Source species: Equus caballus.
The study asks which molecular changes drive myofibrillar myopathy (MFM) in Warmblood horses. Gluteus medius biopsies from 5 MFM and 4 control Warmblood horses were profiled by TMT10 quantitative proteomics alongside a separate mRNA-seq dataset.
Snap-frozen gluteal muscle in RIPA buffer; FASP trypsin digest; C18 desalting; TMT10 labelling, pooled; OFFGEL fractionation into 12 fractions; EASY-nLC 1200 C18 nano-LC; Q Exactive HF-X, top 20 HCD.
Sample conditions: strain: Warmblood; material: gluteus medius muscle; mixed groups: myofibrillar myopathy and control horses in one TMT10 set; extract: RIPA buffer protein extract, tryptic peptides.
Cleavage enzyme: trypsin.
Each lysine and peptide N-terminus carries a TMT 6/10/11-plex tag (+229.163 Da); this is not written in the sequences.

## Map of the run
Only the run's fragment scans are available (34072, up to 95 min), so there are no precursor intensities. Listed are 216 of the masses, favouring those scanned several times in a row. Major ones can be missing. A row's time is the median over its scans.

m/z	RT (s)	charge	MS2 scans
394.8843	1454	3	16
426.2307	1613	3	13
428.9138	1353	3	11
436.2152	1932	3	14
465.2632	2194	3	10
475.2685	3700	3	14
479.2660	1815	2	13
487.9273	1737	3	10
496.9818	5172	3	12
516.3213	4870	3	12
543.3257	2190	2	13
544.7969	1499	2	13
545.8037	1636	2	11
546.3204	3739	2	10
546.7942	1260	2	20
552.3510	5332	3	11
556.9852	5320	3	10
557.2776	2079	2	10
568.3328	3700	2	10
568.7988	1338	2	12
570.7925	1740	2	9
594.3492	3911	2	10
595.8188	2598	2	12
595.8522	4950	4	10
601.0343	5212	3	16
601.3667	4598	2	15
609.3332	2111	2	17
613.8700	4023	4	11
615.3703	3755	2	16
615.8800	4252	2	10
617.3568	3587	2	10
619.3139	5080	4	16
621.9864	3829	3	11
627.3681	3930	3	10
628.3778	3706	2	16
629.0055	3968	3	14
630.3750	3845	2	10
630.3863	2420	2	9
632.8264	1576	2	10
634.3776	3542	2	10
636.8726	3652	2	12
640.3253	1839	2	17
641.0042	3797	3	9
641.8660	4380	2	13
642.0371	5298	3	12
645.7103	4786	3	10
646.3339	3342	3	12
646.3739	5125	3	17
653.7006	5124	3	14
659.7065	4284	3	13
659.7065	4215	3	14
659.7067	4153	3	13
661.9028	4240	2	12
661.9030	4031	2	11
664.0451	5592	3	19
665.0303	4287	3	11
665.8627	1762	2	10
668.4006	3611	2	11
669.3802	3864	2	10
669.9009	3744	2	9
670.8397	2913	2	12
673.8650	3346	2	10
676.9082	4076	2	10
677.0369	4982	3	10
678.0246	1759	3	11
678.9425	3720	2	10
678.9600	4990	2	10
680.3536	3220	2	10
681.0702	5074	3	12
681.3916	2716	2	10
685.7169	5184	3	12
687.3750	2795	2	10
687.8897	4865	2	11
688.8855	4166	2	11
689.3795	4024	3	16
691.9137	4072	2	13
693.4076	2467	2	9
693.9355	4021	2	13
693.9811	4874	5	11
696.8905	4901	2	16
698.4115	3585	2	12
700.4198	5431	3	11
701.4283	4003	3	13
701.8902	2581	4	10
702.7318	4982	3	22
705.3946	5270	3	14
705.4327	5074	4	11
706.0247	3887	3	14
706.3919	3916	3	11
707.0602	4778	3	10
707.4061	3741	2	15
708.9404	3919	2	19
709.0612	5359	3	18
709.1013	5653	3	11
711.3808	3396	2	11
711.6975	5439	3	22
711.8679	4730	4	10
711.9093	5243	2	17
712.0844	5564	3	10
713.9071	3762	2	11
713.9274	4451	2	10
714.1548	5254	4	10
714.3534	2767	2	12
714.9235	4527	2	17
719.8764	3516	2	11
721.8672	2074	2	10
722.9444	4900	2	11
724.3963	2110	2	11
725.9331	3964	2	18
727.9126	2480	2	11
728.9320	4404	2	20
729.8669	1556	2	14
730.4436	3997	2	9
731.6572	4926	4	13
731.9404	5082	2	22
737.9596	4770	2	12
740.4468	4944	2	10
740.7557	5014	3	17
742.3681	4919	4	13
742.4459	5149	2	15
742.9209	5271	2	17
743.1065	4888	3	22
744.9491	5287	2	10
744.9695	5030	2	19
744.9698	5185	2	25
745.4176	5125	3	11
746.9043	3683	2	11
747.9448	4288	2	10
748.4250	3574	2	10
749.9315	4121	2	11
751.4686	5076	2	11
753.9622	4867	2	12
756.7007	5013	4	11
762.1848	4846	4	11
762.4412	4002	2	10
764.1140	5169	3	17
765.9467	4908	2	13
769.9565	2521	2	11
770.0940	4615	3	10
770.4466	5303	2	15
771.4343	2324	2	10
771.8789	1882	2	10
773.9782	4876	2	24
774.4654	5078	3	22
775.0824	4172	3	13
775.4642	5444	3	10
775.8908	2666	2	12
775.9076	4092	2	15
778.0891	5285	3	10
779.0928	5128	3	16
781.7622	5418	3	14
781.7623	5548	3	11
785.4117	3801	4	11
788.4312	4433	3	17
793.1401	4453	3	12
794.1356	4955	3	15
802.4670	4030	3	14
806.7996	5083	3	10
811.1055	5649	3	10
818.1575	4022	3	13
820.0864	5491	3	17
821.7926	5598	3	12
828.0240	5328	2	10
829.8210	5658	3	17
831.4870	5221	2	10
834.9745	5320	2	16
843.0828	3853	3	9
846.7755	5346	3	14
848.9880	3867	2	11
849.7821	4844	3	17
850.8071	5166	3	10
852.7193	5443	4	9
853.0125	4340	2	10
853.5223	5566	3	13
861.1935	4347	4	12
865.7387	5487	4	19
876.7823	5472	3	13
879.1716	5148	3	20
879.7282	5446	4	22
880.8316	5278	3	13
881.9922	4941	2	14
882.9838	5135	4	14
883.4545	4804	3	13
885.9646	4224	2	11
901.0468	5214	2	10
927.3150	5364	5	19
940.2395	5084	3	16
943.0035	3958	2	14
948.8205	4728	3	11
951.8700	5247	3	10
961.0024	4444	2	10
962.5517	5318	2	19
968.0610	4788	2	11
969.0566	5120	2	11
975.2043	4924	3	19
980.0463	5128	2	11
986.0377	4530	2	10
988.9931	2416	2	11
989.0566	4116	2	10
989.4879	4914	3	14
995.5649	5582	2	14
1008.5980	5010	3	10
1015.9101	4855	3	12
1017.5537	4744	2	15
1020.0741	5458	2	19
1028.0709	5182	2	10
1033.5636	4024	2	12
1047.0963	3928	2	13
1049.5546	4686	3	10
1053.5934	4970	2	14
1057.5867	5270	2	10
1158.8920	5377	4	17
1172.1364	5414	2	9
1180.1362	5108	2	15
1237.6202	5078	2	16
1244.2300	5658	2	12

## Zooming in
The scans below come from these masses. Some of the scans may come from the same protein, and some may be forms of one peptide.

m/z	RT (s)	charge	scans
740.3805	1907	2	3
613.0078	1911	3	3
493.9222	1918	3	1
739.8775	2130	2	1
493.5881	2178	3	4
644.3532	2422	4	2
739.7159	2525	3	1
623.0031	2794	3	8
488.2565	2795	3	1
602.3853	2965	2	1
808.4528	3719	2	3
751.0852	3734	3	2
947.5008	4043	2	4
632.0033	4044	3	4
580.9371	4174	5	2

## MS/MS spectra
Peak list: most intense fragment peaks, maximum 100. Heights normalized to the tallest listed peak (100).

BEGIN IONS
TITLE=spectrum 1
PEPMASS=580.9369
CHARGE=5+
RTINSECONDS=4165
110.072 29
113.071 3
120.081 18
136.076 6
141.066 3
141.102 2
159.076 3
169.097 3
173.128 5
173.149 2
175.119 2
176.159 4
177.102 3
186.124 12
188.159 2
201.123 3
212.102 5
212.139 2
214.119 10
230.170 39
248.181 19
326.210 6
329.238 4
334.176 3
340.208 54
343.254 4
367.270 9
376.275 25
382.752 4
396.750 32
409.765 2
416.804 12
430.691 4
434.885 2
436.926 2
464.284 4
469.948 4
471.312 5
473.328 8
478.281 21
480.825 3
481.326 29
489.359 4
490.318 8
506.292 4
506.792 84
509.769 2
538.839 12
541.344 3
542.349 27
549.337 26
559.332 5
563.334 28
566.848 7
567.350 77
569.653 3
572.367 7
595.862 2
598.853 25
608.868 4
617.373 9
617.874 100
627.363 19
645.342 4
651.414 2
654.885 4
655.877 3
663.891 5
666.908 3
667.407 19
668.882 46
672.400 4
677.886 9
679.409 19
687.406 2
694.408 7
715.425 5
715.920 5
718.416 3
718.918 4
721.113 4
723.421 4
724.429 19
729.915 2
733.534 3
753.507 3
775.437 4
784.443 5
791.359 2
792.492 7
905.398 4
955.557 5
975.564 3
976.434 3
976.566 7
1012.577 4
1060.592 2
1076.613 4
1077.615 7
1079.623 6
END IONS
Candidate sequences:
1) AGLAHLYGIAGTVNVTGDEVKK: confident
Source protein: Fructose-1,6-bisphosphatase isozyme 2 (FBP2, F6YTD3)
Assigned peaks: immonium H 110.072; immonium Y 136.076; int(GT-H2O) 141.066; int(GT) 159.076; int(TV-CO) 173.128; int(VN-CO) 186.124; int(TV) 201.123; int(VN) 214.119; tag ion 230.170; int(LYG) 334.176; b5^2+ 340.208; y2^2+ 367.270; y1 376.275; b6^2+ 396.750; y3^2+ 416.804; b3 471.312; b7^2+ 478.281; y4^2+ 481.326; b8^2+ 506.792; y5^2+ 538.839; b4 542.349; b9^2+ 563.334; y6^2+ 567.350; b10^2+ 598.853; y7-H2O^2+ 608.868; y7^2+ 617.874; b11^2+ 627.363; a5 651.414; y8^2+ 667.407; b12-H2O^2+ 668.882; b12^2+ 677.886; b5 679.409; y9-H2O^2+ 715.425; y9-NH3^2+ 715.920; b13-H2O^2+ 718.416; b13-H2O^2+ M+1 718.918; y9^2+ 724.429; y2 733.534; b14-H2O^2+ 775.437; b14^2+ 784.443; b6 792.492; b7 955.557; b8 1012.577

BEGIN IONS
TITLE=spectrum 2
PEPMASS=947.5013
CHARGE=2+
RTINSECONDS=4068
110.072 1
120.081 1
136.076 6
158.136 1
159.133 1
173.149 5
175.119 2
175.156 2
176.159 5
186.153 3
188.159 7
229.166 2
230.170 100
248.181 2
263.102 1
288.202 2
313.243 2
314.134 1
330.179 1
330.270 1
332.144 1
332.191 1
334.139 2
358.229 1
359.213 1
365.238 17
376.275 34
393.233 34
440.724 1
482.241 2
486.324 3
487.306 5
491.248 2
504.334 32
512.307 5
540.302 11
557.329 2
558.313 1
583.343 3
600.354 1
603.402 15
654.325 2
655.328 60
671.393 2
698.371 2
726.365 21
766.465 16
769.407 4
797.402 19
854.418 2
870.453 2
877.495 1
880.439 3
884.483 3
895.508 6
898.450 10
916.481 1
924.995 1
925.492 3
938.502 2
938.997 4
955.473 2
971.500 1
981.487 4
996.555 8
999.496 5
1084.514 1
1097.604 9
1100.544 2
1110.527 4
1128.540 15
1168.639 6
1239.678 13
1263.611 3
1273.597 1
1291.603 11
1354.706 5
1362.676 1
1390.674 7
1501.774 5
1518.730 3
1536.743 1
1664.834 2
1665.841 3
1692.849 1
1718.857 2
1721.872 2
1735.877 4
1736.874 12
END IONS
Candidate sequences:
1) YFDAATTEYVQK: confident
Source protein: Fructose-1,6-bisphosphatase isozyme 2 (FBP2, F6YTD3)
Assigned peaks: immonium F 120.081; immonium Y 136.076; tag ion 230.170; int(FD) 263.102; int(TTE-H2O) 314.134; int(TTE) 332.144; int(FDA) 334.139; a1 365.238; y1 376.275; b1 393.233; y2-H2O 486.324; y2-NH3 487.306; y2 504.334; a2 512.307; b2 540.302; y3 603.402; b3 655.328; a4 698.371; b4 726.365; y4 766.465; a5 769.407; b5 797.402; a6 870.453; y5-H2O 877.495; b6-H2O 880.439; y5 895.508; b6 898.450; p-H2O^2+ 938.502; p-NH3^2+ 938.997; a7 971.500; b7-H2O 981.487; y6 996.555; b7 999.496; y7 1097.604; a8 1100.544; b8-H2O 1110.527; b8 1128.540; y8 1168.639; y9 1239.678; a9 1263.611; b9-H2O 1273.597; b9 1291.603; y10 1354.706; a10 1362.676; b10 1390.674; y11 1501.774; b11 1518.730

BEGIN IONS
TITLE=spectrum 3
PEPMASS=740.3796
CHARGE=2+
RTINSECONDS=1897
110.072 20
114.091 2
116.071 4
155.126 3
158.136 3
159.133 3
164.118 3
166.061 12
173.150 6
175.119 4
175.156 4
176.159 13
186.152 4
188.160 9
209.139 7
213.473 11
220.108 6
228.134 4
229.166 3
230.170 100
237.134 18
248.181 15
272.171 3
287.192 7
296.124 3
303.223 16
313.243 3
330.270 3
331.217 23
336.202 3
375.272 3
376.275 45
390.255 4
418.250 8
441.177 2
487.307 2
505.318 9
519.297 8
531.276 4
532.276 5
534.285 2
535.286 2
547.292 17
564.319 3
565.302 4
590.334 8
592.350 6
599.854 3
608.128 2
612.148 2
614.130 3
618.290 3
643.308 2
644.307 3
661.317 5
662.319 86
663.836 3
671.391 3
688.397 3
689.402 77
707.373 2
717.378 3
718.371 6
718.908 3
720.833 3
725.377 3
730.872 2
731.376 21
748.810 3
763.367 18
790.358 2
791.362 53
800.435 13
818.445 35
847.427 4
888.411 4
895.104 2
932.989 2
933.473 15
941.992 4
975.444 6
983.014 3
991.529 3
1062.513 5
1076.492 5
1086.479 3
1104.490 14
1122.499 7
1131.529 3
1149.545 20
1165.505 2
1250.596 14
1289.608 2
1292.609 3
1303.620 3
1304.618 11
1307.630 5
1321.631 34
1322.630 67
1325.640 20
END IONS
Candidate sequences:
1) TSEDEPSEK: confident
Source protein: Fructose-1,6-bisphosphatase isozyme 2 (FBP2, F6YTD3)
Assigned peaks: tag ion 230.170; a1 303.223; b1 331.217; y4-H2O^2+ 336.202; y1 376.275; a2 390.255; b2 418.250; y2-H2O 487.307; y2 505.318; a3 519.297; b3 547.292; y3 592.350; b4-H2O 644.307; b4 662.319; y4-H2O 671.391; y4 689.402; p-H2O^2+ 731.376; a5 763.367; b5 791.362; y5-H2O 800.435; y5 818.445; b6 888.411; y6 933.473; b7 975.444; y7 1062.513; a8 1076.492; b8-H2O 1086.479; b8 1104.490; y8-H2O 1131.529; y8 1149.545

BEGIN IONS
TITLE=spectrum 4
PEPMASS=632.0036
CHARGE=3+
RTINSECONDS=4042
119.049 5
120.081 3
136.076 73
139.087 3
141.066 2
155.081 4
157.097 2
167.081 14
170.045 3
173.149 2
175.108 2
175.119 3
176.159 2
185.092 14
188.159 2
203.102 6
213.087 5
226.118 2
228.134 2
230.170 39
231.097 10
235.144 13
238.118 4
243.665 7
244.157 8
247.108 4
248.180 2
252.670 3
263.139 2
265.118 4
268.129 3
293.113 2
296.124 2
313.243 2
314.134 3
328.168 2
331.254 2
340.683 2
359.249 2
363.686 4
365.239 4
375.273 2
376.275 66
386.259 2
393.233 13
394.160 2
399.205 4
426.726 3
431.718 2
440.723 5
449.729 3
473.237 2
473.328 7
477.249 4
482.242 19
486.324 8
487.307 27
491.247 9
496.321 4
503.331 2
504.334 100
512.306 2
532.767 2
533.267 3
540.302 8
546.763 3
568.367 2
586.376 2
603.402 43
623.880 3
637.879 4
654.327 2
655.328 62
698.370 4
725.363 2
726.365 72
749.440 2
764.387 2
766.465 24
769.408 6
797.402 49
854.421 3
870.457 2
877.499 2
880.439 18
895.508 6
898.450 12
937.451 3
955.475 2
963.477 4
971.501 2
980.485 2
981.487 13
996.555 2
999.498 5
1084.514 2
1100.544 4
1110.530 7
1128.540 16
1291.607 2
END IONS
The same neutral mass as scan 2, at another charge and at about the same time. Shared peaks include that scan's b8, b9, y1, y2, y3, y4, y5 and y6.
Candidate sequences:
1) YFDAATTEYVQK: confident
Source protein: Fructose-1,6-bisphosphatase isozyme 2 (FBP2, F6YTD3)
Assigned peaks: immonium F 120.081; immonium Y 136.076; int(TT-CO) 175.108; int(TT-H2O) 185.092; int(TT) 203.102; int(TE-H2O) 213.087; int(VQ) 228.134; tag ion 230.170; int(TE) 231.097; int(YV-CO) 235.144; y2-NH3^2+ 244.157; y2^2+ 252.670; int(YV) 263.139; int(EY-CO) 265.118; int(EY) 293.113; y1-NH3 359.249; a1 365.239; y1 376.275; b1 393.233; int(TEY) 394.160; y2-H2O 486.324; y2-NH3 487.307; y2 504.334; a2 512.306; b2 540.302; y3-NH3 586.376; y3 603.402; b3 655.328; a4 698.370; b4 726.365; y4-NH3 749.440; y4 766.465; a5 769.408; b5 797.402; a6 870.457; y5-H2O 877.499; b6-H2O 880.439; y5 895.508; b6 898.450; a7 971.501; b7-H2O 981.487; y6 996.555; b7 999.498; a8 1100.544; b8-H2O 1110.530; b8 1128.540; b9 1291.607

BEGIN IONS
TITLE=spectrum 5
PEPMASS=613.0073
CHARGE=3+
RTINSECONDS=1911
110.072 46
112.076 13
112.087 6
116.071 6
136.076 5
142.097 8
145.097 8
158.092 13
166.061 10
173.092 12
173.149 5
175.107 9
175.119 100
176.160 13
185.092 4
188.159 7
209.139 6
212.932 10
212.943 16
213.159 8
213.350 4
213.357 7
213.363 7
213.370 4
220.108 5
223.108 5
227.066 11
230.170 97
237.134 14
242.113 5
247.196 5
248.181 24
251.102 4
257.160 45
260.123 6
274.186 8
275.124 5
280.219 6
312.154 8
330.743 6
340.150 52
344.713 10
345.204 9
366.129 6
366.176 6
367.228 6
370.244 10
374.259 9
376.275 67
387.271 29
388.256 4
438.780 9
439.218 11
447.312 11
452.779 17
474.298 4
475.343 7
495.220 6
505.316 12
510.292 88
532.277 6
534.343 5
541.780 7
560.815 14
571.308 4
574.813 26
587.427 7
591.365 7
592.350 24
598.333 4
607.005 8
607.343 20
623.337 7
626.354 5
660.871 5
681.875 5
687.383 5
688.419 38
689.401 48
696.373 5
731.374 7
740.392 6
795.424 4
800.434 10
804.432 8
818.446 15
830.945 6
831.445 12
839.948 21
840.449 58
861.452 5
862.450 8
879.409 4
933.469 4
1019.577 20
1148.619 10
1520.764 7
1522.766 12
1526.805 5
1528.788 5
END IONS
Relative to scan 3, the neutral mass is about 357.26 Da heavier. The peaks in common include scan 3's y1, y2, y3, y4, y5 and y6. Moved by the same mass: scan 3's b4 to 1019.577 (b5 here), b5 to 1148.619 (b6 here).
Candidate sequences:
1) KTSEDEPSEK: confident
Source protein: Fructose-1,6-bisphosphatase isozyme 2 (FBP2, F6YTD3)
Assigned peaks: tag ion 230.170; y4^2+ 345.204; y1 376.275; b3^2+ 388.256; b4^2+ 452.779; y2 505.316; b5^2+ 510.292; b6^2+ 574.813; b1 587.427; y3 592.350; p-H2O^3+ 607.005; b7^2+ 623.337; y4 689.401; b9^2+ 731.374; y5-H2O 800.434; y5 818.446; y6 933.469; b5 1019.577; b6 1148.619

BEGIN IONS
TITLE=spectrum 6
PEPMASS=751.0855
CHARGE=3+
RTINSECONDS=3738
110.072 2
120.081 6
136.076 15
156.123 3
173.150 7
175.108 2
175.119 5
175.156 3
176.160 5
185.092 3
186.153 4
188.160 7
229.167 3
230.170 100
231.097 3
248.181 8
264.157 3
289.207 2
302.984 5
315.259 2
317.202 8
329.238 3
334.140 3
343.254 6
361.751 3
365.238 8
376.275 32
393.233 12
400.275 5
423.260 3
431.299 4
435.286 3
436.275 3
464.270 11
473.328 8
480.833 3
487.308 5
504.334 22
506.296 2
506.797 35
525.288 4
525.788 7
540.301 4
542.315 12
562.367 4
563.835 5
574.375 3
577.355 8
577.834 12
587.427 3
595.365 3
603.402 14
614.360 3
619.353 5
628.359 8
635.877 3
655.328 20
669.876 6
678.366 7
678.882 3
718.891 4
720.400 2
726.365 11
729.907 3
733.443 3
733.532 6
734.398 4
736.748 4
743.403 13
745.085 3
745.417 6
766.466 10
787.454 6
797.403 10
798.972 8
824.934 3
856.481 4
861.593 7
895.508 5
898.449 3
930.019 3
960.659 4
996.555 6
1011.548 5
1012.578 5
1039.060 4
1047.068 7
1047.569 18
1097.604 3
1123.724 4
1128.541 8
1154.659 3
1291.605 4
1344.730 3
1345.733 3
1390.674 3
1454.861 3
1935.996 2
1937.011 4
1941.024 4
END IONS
Against scan 4, the neutral mass is about 357.25 Da heavier. Recurring here: scan 4's b2, b3, b4, b5, b6, b8, b9 and y1. Shifted by that mass, divided by the ion's charge: that scan's y2 to 861.593 (y3 here), y2^2+ to 431.299 (y3^2+ here), y3 to 960.659 (y4 here), y4 to 1123.724 (y5 here).
Candidate sequences:
1) YFDAATTEYVQKK: confident
Source protein: Fructose-1,6-bisphosphatase isozyme 2 (FBP2, F6YTD3)
Assigned peaks: immonium F 120.081; immonium Y 136.076; tag ion 230.170; int(FDA) 334.140; a1 365.238; y1 376.275; b1 393.233; y3^2+ 431.299; y4^2+ 480.833; b2 540.301; y5^2+ 562.367; b3 655.328; b4 726.365; y2 733.532; p-H2O^3+ 745.085; p-NH3^3+ 745.417; b5 797.403; y10^2+ 798.972; y11^2+ 856.481; y3 861.593; b6 898.449; y12^2+ 930.019; y4 960.659; y5 1123.724; b8 1128.541; b9 1291.605; b10 1390.674; y8 1454.861

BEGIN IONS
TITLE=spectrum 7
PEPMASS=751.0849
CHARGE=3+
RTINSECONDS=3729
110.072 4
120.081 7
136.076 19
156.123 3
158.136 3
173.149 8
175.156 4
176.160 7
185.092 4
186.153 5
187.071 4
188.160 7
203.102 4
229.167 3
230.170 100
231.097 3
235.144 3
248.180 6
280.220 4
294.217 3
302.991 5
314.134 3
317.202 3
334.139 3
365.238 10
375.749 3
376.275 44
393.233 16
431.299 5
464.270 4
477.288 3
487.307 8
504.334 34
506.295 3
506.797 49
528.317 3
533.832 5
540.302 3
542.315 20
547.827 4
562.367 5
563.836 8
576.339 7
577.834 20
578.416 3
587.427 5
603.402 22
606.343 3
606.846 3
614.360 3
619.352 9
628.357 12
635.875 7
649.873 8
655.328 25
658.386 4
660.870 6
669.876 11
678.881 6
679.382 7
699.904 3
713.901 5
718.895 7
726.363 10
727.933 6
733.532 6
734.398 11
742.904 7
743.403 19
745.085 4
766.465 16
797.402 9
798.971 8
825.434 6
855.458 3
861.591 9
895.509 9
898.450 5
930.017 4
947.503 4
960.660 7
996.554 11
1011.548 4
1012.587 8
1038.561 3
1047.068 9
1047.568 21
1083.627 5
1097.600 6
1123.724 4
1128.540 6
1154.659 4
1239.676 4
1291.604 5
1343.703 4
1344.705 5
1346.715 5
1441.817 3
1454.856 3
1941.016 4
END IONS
Same precursor as scan 6 and at about the same time. Shared peaks include scan 6's y3, y3^2+, y4, y5, y5^2+, y8, y10^2+ and y12^2+.
Candidate sequences:
1) YFDAATTEYVQKK: confident
Source protein: Fructose-1,6-bisphosphatase isozyme 2 (FBP2, F6YTD3)
Assigned peaks: immonium F 120.081; immonium Y 136.076; tag ion 230.170; int(FDA) 334.139; a1 365.238; y1 376.275; b1 393.233; y3^2+ 431.299; b2 540.302; y5^2+ 562.367; b3 655.328; b4 726.363; y8^2+ 727.933; y2 733.532; p-H2O^3+ 745.085; b5 797.402; y10^2+ 798.971; y3 861.591; b6 898.450; y12^2+ 930.017; y4 960.660; y5 1123.724; b8 1128.540; b9 1291.604; y8 1454.856

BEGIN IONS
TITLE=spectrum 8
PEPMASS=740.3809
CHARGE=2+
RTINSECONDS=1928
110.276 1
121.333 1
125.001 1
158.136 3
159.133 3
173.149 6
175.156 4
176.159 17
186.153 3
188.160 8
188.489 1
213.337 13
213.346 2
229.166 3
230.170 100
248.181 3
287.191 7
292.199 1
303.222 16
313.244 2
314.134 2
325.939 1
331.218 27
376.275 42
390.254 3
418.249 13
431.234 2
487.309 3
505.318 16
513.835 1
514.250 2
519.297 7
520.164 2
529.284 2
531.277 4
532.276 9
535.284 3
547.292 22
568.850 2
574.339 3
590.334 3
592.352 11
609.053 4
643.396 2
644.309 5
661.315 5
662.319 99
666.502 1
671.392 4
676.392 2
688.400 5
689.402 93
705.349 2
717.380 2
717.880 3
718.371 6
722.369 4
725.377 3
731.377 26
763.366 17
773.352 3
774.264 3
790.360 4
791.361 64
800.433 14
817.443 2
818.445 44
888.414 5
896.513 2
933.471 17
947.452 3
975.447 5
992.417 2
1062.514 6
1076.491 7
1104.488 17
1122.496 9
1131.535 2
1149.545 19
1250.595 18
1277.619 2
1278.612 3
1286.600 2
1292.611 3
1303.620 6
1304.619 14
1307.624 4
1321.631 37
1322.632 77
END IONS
Same precursor as scan 3. Recurring here: that scan's y1, y2, y3, y4, y5, y6, y7 and y8.
Candidate sequences:
1) TSEDEPSEK: confident
Source protein: Fructose-1,6-bisphosphatase isozyme 2 (FBP2, F6YTD3)
Assigned peaks: tag ion 230.170; a1 303.222; int(EPS) 314.134; b1 331.218; y1 376.275; a2 390.254; b2 418.249; y2-H2O 487.309; y2 505.318; a3 519.297; b3-H2O 529.284; b3 547.292; y3-H2O 574.339; y3 592.352; b4-H2O 644.309; b4 662.319; y4-H2O 671.392; y4 689.402; p-H2O^2+ 731.377; a5 763.366; b5-H2O 773.352; b5 791.361; y5-H2O 800.433; y5 818.445; b6 888.414; y6 933.471; a7 947.452; b7 975.447; y7 1062.514; a8 1076.491; b8 1104.488; y8-H2O 1131.535; y8 1149.545

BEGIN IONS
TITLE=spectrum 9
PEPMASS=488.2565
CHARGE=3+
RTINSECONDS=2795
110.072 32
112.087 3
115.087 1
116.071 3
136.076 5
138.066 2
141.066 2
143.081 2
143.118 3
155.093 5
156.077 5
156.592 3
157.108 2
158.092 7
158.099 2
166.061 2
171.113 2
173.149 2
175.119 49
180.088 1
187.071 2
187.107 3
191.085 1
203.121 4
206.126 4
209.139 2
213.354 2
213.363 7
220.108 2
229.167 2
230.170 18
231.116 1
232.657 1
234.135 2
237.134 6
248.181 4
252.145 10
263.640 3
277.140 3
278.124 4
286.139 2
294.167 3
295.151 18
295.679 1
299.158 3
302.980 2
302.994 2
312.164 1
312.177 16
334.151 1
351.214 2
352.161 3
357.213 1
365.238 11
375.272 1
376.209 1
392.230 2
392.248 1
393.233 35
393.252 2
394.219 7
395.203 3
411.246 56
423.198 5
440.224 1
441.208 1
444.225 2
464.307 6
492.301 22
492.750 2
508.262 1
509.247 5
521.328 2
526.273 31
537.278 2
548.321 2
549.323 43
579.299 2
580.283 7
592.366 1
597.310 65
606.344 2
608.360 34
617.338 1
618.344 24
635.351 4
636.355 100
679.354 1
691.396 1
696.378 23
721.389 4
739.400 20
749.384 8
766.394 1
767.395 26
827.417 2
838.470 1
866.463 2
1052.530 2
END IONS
Candidate sequences:
1) YVGSMVADVHR: confident
Source protein: Fructose-1,6-bisphosphatase isozyme 2 (FBP2, F6YTD3)
Assigned peaks: immonium H 110.072; immonium R-NH3 112.087; immonium Y 136.076; int(VA-CO) 143.118; y2^2+ 156.592; y1-H2O 157.108; y1-NH3 158.092; int(VA) 171.113; y1 175.119; int(AD) 187.071; int(MV-CO) 203.121; y3^2+ 206.126; int(VH-CO) 209.139; tag ion 230.170; int(MV) 231.116; int(VH) 237.134; y4^2+ 263.640; int(VAD) 286.139; y2-H2O 294.167; y2-NH3 295.151; y5^2+ 299.158; y2 312.177; int(DVH) 352.161; a1 365.238; b1 393.233; y3-NH3 394.219; y3 411.246; int(ADVH) 423.198; a2 464.307; b2 492.301; y4-H2O 508.262; y4-NH3 509.247; a3 521.328; y4 526.273; b3 549.323; y5-H2O 579.299; y5-NH3 580.283; y5 597.310; a4 608.360; b4-H2O 618.344; b4 636.355; y6-NH3 679.354; y6 696.378; a5 739.400; b5-H2O 749.384; b5 767.395; y7 827.417; a6 838.470; b6 866.463; b8 1052.530

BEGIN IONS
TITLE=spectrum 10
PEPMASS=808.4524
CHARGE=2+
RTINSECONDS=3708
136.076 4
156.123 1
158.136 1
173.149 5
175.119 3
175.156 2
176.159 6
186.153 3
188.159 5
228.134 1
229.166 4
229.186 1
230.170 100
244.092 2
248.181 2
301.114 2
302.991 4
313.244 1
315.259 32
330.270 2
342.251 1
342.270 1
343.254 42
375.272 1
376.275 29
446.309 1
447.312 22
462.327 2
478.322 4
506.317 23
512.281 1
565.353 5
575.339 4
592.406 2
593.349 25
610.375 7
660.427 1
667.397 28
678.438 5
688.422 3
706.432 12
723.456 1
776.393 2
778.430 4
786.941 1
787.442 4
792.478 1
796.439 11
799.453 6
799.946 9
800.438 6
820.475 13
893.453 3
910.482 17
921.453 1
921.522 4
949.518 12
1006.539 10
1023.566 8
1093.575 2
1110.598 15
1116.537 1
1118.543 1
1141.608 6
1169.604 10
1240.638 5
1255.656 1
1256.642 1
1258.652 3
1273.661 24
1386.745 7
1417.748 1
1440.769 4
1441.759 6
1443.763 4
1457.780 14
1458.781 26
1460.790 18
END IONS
Candidate sequences:
1) IYSLNEGYAK: confident
Source protein: Fructose-1,6-bisphosphatase isozyme 2 (FBP2, F6YTD3)
Assigned peaks: immonium Y 136.076; int(LN) 228.134; tag ion 230.170; int(NE) 244.092; int(NEG) 301.114; a1 315.259; b1 343.254; y1 376.275; y2 447.312; a2 478.322; b2 506.317; y7^2+ 512.281; a3 565.353; b3-H2O 575.339; b3 593.349; y3 610.375; y4 667.397; a4 678.438; b4-H2O 688.422; b4 706.432; y5-H2O 778.430; a5 792.478; y5 796.439; p-H2O^2+ 799.453; p-NH3^2+ 799.946; b5 820.475; y6-NH3 893.453; y6 910.482; a6 921.522; b6 949.518; b7 1006.539; y7 1023.566; y8-NH3 1093.575; y8 1110.598; a8 1141.608; b8 1169.604; b9 1240.638; y9-H2O 1255.656; y9-NH3 1256.642; y9 1273.661

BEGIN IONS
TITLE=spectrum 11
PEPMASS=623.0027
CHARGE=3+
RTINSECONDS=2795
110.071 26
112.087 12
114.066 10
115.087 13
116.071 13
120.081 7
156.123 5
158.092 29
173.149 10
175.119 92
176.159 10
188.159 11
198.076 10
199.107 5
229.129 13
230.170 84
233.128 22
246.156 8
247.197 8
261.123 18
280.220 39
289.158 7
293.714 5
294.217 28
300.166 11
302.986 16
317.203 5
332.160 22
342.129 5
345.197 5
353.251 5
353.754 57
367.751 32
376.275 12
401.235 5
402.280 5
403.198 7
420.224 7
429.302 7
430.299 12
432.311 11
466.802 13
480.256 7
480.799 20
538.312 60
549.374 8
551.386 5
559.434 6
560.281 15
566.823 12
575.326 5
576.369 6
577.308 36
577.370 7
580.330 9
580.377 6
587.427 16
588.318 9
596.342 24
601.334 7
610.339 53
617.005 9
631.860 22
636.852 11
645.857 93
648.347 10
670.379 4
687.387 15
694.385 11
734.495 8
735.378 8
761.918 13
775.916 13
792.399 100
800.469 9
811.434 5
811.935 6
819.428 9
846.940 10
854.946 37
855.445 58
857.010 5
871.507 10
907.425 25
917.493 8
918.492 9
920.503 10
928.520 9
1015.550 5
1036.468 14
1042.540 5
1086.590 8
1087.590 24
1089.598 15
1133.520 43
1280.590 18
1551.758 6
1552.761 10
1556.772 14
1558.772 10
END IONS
Candidate sequences:
1) KFPEDGSAPYAAR: confident
Source protein: Fructose-1,6-bisphosphatase isozyme 2 (FBP2, F6YTD3)
Assigned peaks: immonium R-NH3 112.087; immonium F 120.081; y1-NH3 158.092; y1 175.119; y2-NH3 229.129; tag ion 230.170; int(PY-CO) 233.128; y2 246.156; int(PY) 261.123; y5^2+ 289.158; b1^2+ 294.217; y3-NH3 300.166; int(APY) 332.160; int(PED) 342.129; b2^2+ 367.751; int(APYA) 403.198; y4 480.256; b4^2+ 480.799; b5^2+ 538.312; a1 559.434; y5-NH3 560.281; b6^2+ 566.823; y5 577.308; b1 587.427; b7-H2O^2+ 601.334; b7^2+ 610.339; p-H2O^3+ 617.005; b8-H2O^2+ 636.852; b8^2+ 645.857; y6 648.347; b9^2+ 694.385; b2 734.495; y7 735.378; b10^2+ 775.916; y8 792.399; b11^2+ 811.434; b11^2+ M+1 811.935; y9 907.425; y10 1036.468; y11 1133.520; y12 1280.590

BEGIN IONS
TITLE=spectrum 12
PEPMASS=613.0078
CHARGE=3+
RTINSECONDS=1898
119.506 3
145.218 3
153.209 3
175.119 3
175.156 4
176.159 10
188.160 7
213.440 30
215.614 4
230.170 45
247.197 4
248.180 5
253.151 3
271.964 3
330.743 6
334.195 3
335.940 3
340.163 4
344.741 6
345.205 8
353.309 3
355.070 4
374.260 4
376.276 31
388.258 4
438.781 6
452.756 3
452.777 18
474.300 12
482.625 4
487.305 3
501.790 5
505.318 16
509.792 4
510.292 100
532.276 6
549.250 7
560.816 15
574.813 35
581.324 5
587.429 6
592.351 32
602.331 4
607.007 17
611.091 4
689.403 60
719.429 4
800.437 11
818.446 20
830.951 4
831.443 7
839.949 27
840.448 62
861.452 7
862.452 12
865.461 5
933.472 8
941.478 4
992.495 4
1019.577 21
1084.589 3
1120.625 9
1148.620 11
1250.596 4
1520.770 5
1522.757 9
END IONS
The same precursor as scan 5 and at about the same time. The peaks in common include that scan's b6^2+, y1, y2, y3, y4, y4^2+, y5 and y6.
Candidate sequences:
1) KTSEDEPSEK: confident
Source protein: Fructose-1,6-bisphosphatase isozyme 2 (FBP2, F6YTD3)
Assigned peaks: tag ion 230.170; b2^2+ 344.741; y4^2+ 345.205; y1 376.276; b3^2+ 388.258; b4^2+ 452.777; y2-H2O 487.305; y2 505.318; b5^2+ 510.292; b6^2+ 574.813; b1 587.429; y3 592.351; p-H2O^3+ 607.007; y4 689.403; y5-H2O 800.437; y5 818.446; y6 933.472; b5 1019.577; a6 1120.625; b6 1148.620; y9 1250.596

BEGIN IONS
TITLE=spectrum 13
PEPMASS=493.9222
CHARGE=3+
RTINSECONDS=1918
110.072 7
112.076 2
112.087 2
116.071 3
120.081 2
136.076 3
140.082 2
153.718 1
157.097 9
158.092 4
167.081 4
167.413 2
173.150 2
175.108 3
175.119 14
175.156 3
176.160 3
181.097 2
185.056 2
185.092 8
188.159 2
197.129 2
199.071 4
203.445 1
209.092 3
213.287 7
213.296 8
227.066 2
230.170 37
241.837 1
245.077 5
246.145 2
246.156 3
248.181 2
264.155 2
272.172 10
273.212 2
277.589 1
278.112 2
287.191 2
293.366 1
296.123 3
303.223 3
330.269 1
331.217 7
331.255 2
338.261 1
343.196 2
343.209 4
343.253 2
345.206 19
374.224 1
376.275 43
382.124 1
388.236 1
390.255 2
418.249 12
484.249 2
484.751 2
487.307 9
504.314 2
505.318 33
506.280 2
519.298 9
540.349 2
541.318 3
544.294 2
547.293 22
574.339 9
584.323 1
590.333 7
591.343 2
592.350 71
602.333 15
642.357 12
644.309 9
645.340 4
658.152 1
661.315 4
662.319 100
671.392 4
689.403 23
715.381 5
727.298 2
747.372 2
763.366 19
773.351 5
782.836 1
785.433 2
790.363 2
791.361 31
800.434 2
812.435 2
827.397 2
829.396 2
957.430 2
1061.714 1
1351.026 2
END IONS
The same neutral mass as scan 3, in a different charge state and at about the same time. Shared peaks include that scan's b2, b3, b4, b5, y1, y2, y3 and y4.
Candidate sequences:
1) TSEDEPSEK: confident
Source protein: Fructose-1,6-bisphosphatase isozyme 2 (FBP2, F6YTD3)
Assigned peaks: int(PS-CO) 157.097; int(PS-H2O) 167.081; int(PS) 185.092; int(ED-H2O) 227.066; tag ion 230.170; int(ED) 245.077; a1 303.223; b1 331.217; y4^2+ 345.206; y1 376.275; a2 390.255; b2 418.249; y2-H2O 487.307; y2 505.318; a3 519.298; b3 547.293; y3-H2O 574.339; y3 592.350; b4-H2O 644.309; b4 662.319; y4-H2O 671.392; y4 689.403; a5 763.366; b5-H2O 773.351; b5 791.361; y5-H2O 800.434; b7-H2O 957.430

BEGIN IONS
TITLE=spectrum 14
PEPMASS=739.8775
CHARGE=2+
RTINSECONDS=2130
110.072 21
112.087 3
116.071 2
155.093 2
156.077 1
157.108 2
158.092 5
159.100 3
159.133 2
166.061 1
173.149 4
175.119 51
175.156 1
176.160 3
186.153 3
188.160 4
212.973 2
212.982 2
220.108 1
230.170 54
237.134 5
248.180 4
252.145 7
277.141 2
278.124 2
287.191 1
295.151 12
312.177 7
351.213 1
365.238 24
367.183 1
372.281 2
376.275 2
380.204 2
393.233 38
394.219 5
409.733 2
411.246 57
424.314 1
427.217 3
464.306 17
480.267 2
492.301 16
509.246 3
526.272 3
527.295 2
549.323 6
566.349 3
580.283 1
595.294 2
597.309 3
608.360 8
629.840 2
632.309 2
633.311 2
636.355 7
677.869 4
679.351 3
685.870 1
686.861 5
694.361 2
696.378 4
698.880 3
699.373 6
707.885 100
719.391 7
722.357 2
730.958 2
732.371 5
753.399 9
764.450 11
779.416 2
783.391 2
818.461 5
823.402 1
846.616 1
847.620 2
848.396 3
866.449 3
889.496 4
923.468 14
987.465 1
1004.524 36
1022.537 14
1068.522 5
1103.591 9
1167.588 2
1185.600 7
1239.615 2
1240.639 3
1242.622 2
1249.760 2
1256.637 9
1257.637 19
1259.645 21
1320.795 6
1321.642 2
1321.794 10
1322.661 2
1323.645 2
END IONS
Relative to scan 9, this peptide measures about 15.99 Da heavier. The peaks in common include that scan's b3, b4, y1, y2, y3, y4, y5 and y6. Shifted by that mass: that scan's b5 to 783.391, b8 to 1068.522.
Candidate sequences:
1) YVGSM[+15.9949]VADVHR: confident
Source protein: Fructose-1,6-bisphosphatase isozyme 2 (FBP2, F6YTD3)
Assigned peaks: immonium H 110.072; immonium R-NH3 112.087; y1-H2O 157.108; y1-NH3 158.092; y1 175.119; tag ion 230.170; y2-NH3 295.151; y2 312.177; a1 365.238; b1 393.233; y3-NH3 394.219; y3 411.246; a2 464.306; b2 492.301; y4-NH3 509.246; y4 526.272; b3 549.323; y5-NH3 580.283; y5 597.309; a4 608.360; b4 636.355; y6-NH3 679.351; y6 696.378; p-CH4SO^2+ 707.885; b5-CH4SO 719.391; y7-CH4SO 779.416; b5 783.391; b6-CH4SO 818.461; y8-CH4SO 866.449; b7-CH4SO 889.496; y9-CH4SO 923.468; y9 987.465; b8-CH4SO 1004.524; y10-CH4SO 1022.537; b8 1068.522; b9-CH4SO 1103.591; b9 1167.588

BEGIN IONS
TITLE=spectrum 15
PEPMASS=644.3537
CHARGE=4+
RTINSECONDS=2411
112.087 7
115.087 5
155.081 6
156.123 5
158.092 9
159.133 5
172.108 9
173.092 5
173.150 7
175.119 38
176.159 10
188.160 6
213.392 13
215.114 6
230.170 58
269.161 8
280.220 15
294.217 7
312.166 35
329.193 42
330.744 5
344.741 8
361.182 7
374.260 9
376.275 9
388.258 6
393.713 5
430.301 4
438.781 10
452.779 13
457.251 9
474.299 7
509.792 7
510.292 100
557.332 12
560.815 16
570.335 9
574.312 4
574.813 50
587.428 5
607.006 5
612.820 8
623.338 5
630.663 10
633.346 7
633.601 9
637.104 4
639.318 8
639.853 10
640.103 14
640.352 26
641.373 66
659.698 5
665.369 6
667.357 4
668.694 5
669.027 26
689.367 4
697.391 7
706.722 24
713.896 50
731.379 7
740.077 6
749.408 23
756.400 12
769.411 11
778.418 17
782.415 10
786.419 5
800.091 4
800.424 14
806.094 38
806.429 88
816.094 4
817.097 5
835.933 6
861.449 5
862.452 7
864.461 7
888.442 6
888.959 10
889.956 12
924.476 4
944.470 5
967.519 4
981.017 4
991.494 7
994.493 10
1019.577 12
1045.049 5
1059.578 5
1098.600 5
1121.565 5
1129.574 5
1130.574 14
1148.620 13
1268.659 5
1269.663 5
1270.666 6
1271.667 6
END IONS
Relative to scan 12, this peptide measures about 737.38 Da heavier. Recurring here: that scan's b1, b2^2+, b3^2+, b4^2+, b5, b5^2+, b6 and b6^2+. Shifted by that mass, divided by the ion's charge: that scan's y4^2+ to 713.896 (y11^2+ here).
Candidate sequences:
1) KTSEDEPSEKDALQPGR: confident
Source protein: Fructose-1,6-bisphosphatase isozyme 2 (FBP2, F6YTD3)
Assigned peaks: immonium R-NH3 112.087; int(PG) 155.081; y1-NH3 158.092; y1 175.119; y2-NH3 215.114; tag ion 230.170; b1^2+ 294.217; y3-NH3 312.166; y3 329.193; b2^2+ 344.741; b3^2+ 388.258; b4^2+ 452.779; y4 457.251; b5^2+ 510.292; y8^2+ 557.332; y5 570.335; b6^2+ 574.813; b1 587.428; b10^3+ 607.006; b7^2+ 623.338; p-H2O^4+ 639.853; p-NH3^4+ 640.103; p-NH3^4+ M+1 640.352; y6 641.373; y10^2+ 665.369; b12^3+ 669.027; int(SEKD) 689.367; b13^3+ 706.722; y11^2+ 713.896; b9^2+ 731.379; b14^3+ 749.408; y7 756.400; y12-H2O^2+ 769.411; y12^2+ 778.418; int(PSEKD) 786.419; y13^2+ 835.933; b11^2+ 967.519; y16^2+ 994.493; b5 1019.577; b13^2+ 1059.578; b6 1148.620

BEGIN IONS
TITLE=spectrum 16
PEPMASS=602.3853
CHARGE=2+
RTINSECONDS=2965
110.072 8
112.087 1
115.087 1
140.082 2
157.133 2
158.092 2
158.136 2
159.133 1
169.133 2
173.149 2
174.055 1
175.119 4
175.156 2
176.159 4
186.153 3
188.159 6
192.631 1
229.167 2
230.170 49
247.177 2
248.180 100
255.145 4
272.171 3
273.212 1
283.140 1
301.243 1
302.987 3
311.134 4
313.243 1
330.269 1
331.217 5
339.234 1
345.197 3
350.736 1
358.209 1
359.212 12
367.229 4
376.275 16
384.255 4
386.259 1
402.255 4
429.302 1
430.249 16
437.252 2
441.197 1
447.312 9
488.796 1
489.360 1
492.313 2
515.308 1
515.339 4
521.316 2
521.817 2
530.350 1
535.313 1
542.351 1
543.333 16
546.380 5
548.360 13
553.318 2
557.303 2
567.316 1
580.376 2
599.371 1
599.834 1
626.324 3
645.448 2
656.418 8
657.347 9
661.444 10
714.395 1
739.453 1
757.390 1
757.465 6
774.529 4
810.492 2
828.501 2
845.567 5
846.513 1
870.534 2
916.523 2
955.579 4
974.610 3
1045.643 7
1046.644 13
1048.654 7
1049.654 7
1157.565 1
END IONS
Candidate sequences:
1) EAIITAK: confident
Source protein: Fructose-1,6-bisphosphatase isozyme 2 (FBP2, F6YTD3)
Assigned peaks: tag ion 230.170; a1 331.217; b1 359.212; y1 376.275; a2 402.255; y2-H2O 429.302; b2 430.249; y2 447.312; a3 515.339; y3-H2O 530.350; b3 543.333; y3 548.360; b4 656.418; y4 661.444; b5-H2O 739.453; b5 757.465; y5 774.529; b6-H2O 810.492; b6 828.501; y6 845.567

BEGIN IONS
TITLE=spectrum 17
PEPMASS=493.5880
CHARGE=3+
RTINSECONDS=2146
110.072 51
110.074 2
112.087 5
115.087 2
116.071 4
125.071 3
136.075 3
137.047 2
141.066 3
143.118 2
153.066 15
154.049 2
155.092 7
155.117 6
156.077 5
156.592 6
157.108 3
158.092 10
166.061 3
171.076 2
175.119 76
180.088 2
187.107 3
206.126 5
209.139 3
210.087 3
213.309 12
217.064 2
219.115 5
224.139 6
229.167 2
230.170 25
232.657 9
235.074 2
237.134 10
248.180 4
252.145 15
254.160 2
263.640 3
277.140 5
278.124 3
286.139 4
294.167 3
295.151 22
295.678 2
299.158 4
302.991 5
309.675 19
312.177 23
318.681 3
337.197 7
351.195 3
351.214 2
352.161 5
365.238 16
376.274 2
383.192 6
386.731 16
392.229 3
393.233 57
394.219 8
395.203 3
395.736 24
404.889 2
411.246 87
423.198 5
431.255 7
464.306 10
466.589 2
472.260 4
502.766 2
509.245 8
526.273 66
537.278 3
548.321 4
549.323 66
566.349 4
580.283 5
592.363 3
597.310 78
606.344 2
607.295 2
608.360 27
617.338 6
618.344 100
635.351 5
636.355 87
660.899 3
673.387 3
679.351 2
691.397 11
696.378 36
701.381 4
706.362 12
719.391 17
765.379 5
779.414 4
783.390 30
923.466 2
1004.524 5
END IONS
The same neutral mass as scan 14, at another charge and at about the same time. Shared peaks include that scan's b4, b5, y1, y2, y3, y4, y5 and y6.
Candidate sequences:
1) YVGSM[+15.9949]VADVHR: confident
Source protein: Fructose-1,6-bisphosphatase isozyme 2 (FBP2, F6YTD3)
Assigned peaks: immonium H 110.072; immonium R-NH3 112.087; immonium Y 136.075; y2^2+ 156.592; y1-H2O 157.108; y1-NH3 158.092; y1 175.119; y3^2+ 206.126; int(VH-CO) 209.139; int(SM[+15.9949]-H2O) 217.064; tag ion 230.170; int(SM[+15.9949]) 235.074; int(VH) 237.134; y4^2+ 263.640; int(VAD) 286.139; y2-H2O 294.167; y2-NH3 295.151; y5^2+ 299.158; y2 312.177; int(DVH) 352.161; a1 365.238; b1 393.233; y3-NH3 394.219; y3 411.246; int(ADVH) 423.198; a2 464.306; p-CH4SO^3+ 472.260; y4-NH3 509.245; y4 526.273; b3 549.323; y5-NH3 580.283; y5 597.310; a4 608.360; b4-H2O 618.344; b4 636.355; y6-NH3 679.351; y6 696.378; b5-CH4SO 719.391; b5-H2O 765.379; y7-CH4SO 779.414; b5 783.390; y9-CH4SO 923.466; b8-CH4SO 1004.524

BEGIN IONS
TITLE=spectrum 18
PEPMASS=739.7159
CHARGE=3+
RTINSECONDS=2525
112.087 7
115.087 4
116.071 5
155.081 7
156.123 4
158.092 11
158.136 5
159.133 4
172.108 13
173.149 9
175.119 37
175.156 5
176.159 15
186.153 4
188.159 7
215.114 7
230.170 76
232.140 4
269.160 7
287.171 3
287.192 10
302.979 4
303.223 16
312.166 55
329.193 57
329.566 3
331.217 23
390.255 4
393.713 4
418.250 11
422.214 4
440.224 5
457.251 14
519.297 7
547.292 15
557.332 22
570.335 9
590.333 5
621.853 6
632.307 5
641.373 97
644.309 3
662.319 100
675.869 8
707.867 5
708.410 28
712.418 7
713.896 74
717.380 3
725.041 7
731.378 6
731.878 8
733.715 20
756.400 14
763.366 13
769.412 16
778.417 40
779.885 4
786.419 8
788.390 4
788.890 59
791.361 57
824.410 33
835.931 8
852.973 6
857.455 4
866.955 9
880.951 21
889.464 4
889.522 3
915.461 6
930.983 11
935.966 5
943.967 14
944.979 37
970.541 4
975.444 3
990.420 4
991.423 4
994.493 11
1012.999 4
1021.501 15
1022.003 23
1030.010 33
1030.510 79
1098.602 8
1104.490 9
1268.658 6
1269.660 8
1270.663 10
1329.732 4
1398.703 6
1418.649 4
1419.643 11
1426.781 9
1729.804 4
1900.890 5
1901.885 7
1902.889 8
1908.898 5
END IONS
Against scan 15, the neutral mass is about 357.26 Da lighter. Shared peaks include scan 15's y4, y5, y6, y7, y8^2+, y11^2+, y12^2+ and y13^2+. Moved by the same mass, divided by the ion's charge: scan 15's b5 to 662.319 (b4 here), b6 to 791.361 (b5 here), b11^2+ to 788.890 (b10^2+ here), b13^2+ to 880.951 (b12^2+ here).
Candidate sequences:
1) TSEDEPSEKDALQPGR: confident
Source protein: Fructose-1,6-bisphosphatase isozyme 2 (FBP2, F6YTD3)
Assigned peaks: immonium R-NH3 112.087; int(PG) 155.081; y1-NH3 158.092; y1 175.119; y2-NH3 215.114; tag ion 230.170; y2 232.140; a1 303.223; y3-NH3 312.166; y3 329.193; b1 331.217; a2 390.255; b2 418.250; y4-NH3 440.224; y4 457.251; a3 519.297; b3 547.292; y8^2+ 557.332; y5 570.335; y9^2+ 621.853; y6 641.373; b4-H2O 644.309; b4 662.319; y11^2+ 713.896; b9^2+ 731.378; b9^2+ M+1 731.878; p-H2O^3+ 733.715; y7 756.400; a5 763.366; y12-H2O^2+ 769.412; y12^2+ 778.417; b10-H2O^2+ 779.885; int(PSEKD) 786.419; b10^2+ 788.890; b5 791.361; b11^2+ 824.410; y13^2+ 835.931; int(PSEKDA) 857.455; b12^2+ 880.951; b13-H2O^2+ 935.966; y15^2+ 943.967; b13^2+ 944.979; b7 975.444; b8 1104.490; y10 1329.732; y11 1426.781

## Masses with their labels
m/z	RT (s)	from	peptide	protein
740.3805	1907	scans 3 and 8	TSEDEPSEK	FBP2
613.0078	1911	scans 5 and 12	KTSEDEPSEK	FBP2
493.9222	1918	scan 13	TSEDEPSEK	FBP2
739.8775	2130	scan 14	YVGSM[+15.9949]VADVHR	FBP2
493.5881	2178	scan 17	YVGSM[+15.9949]VADVHR	FBP2
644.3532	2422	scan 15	KTSEDEPSEKDALQPGR	FBP2
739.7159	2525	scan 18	TSEDEPSEKDALQPGR	FBP2
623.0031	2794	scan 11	KFPEDGSAPYAAR	FBP2
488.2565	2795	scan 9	YVGSMVADVHR	FBP2
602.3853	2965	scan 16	EAIITAK	FBP2
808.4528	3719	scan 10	IYSLNEGYAK	FBP2
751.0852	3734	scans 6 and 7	YFDAATTEYVQKK	FBP2
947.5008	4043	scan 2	YFDAATTEYVQK	FBP2
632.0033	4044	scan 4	YFDAATTEYVQK	FBP2
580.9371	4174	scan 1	AGLAHLYGIAGTVNVTGDEVKK	FBP2

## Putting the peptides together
- Scans 1, 2, 3, 4, 5, 6, 7, 8, 9, 10, 11, 12, 13, 14, 15, 16, 17 and 18: 11 peptides of Fructose-1,6-bisphosphatase isozyme 2 (FBP2, F6YTD3). These scans cover residues 52-73, 102-108, 142-158 and 209-255 of its 361 residues.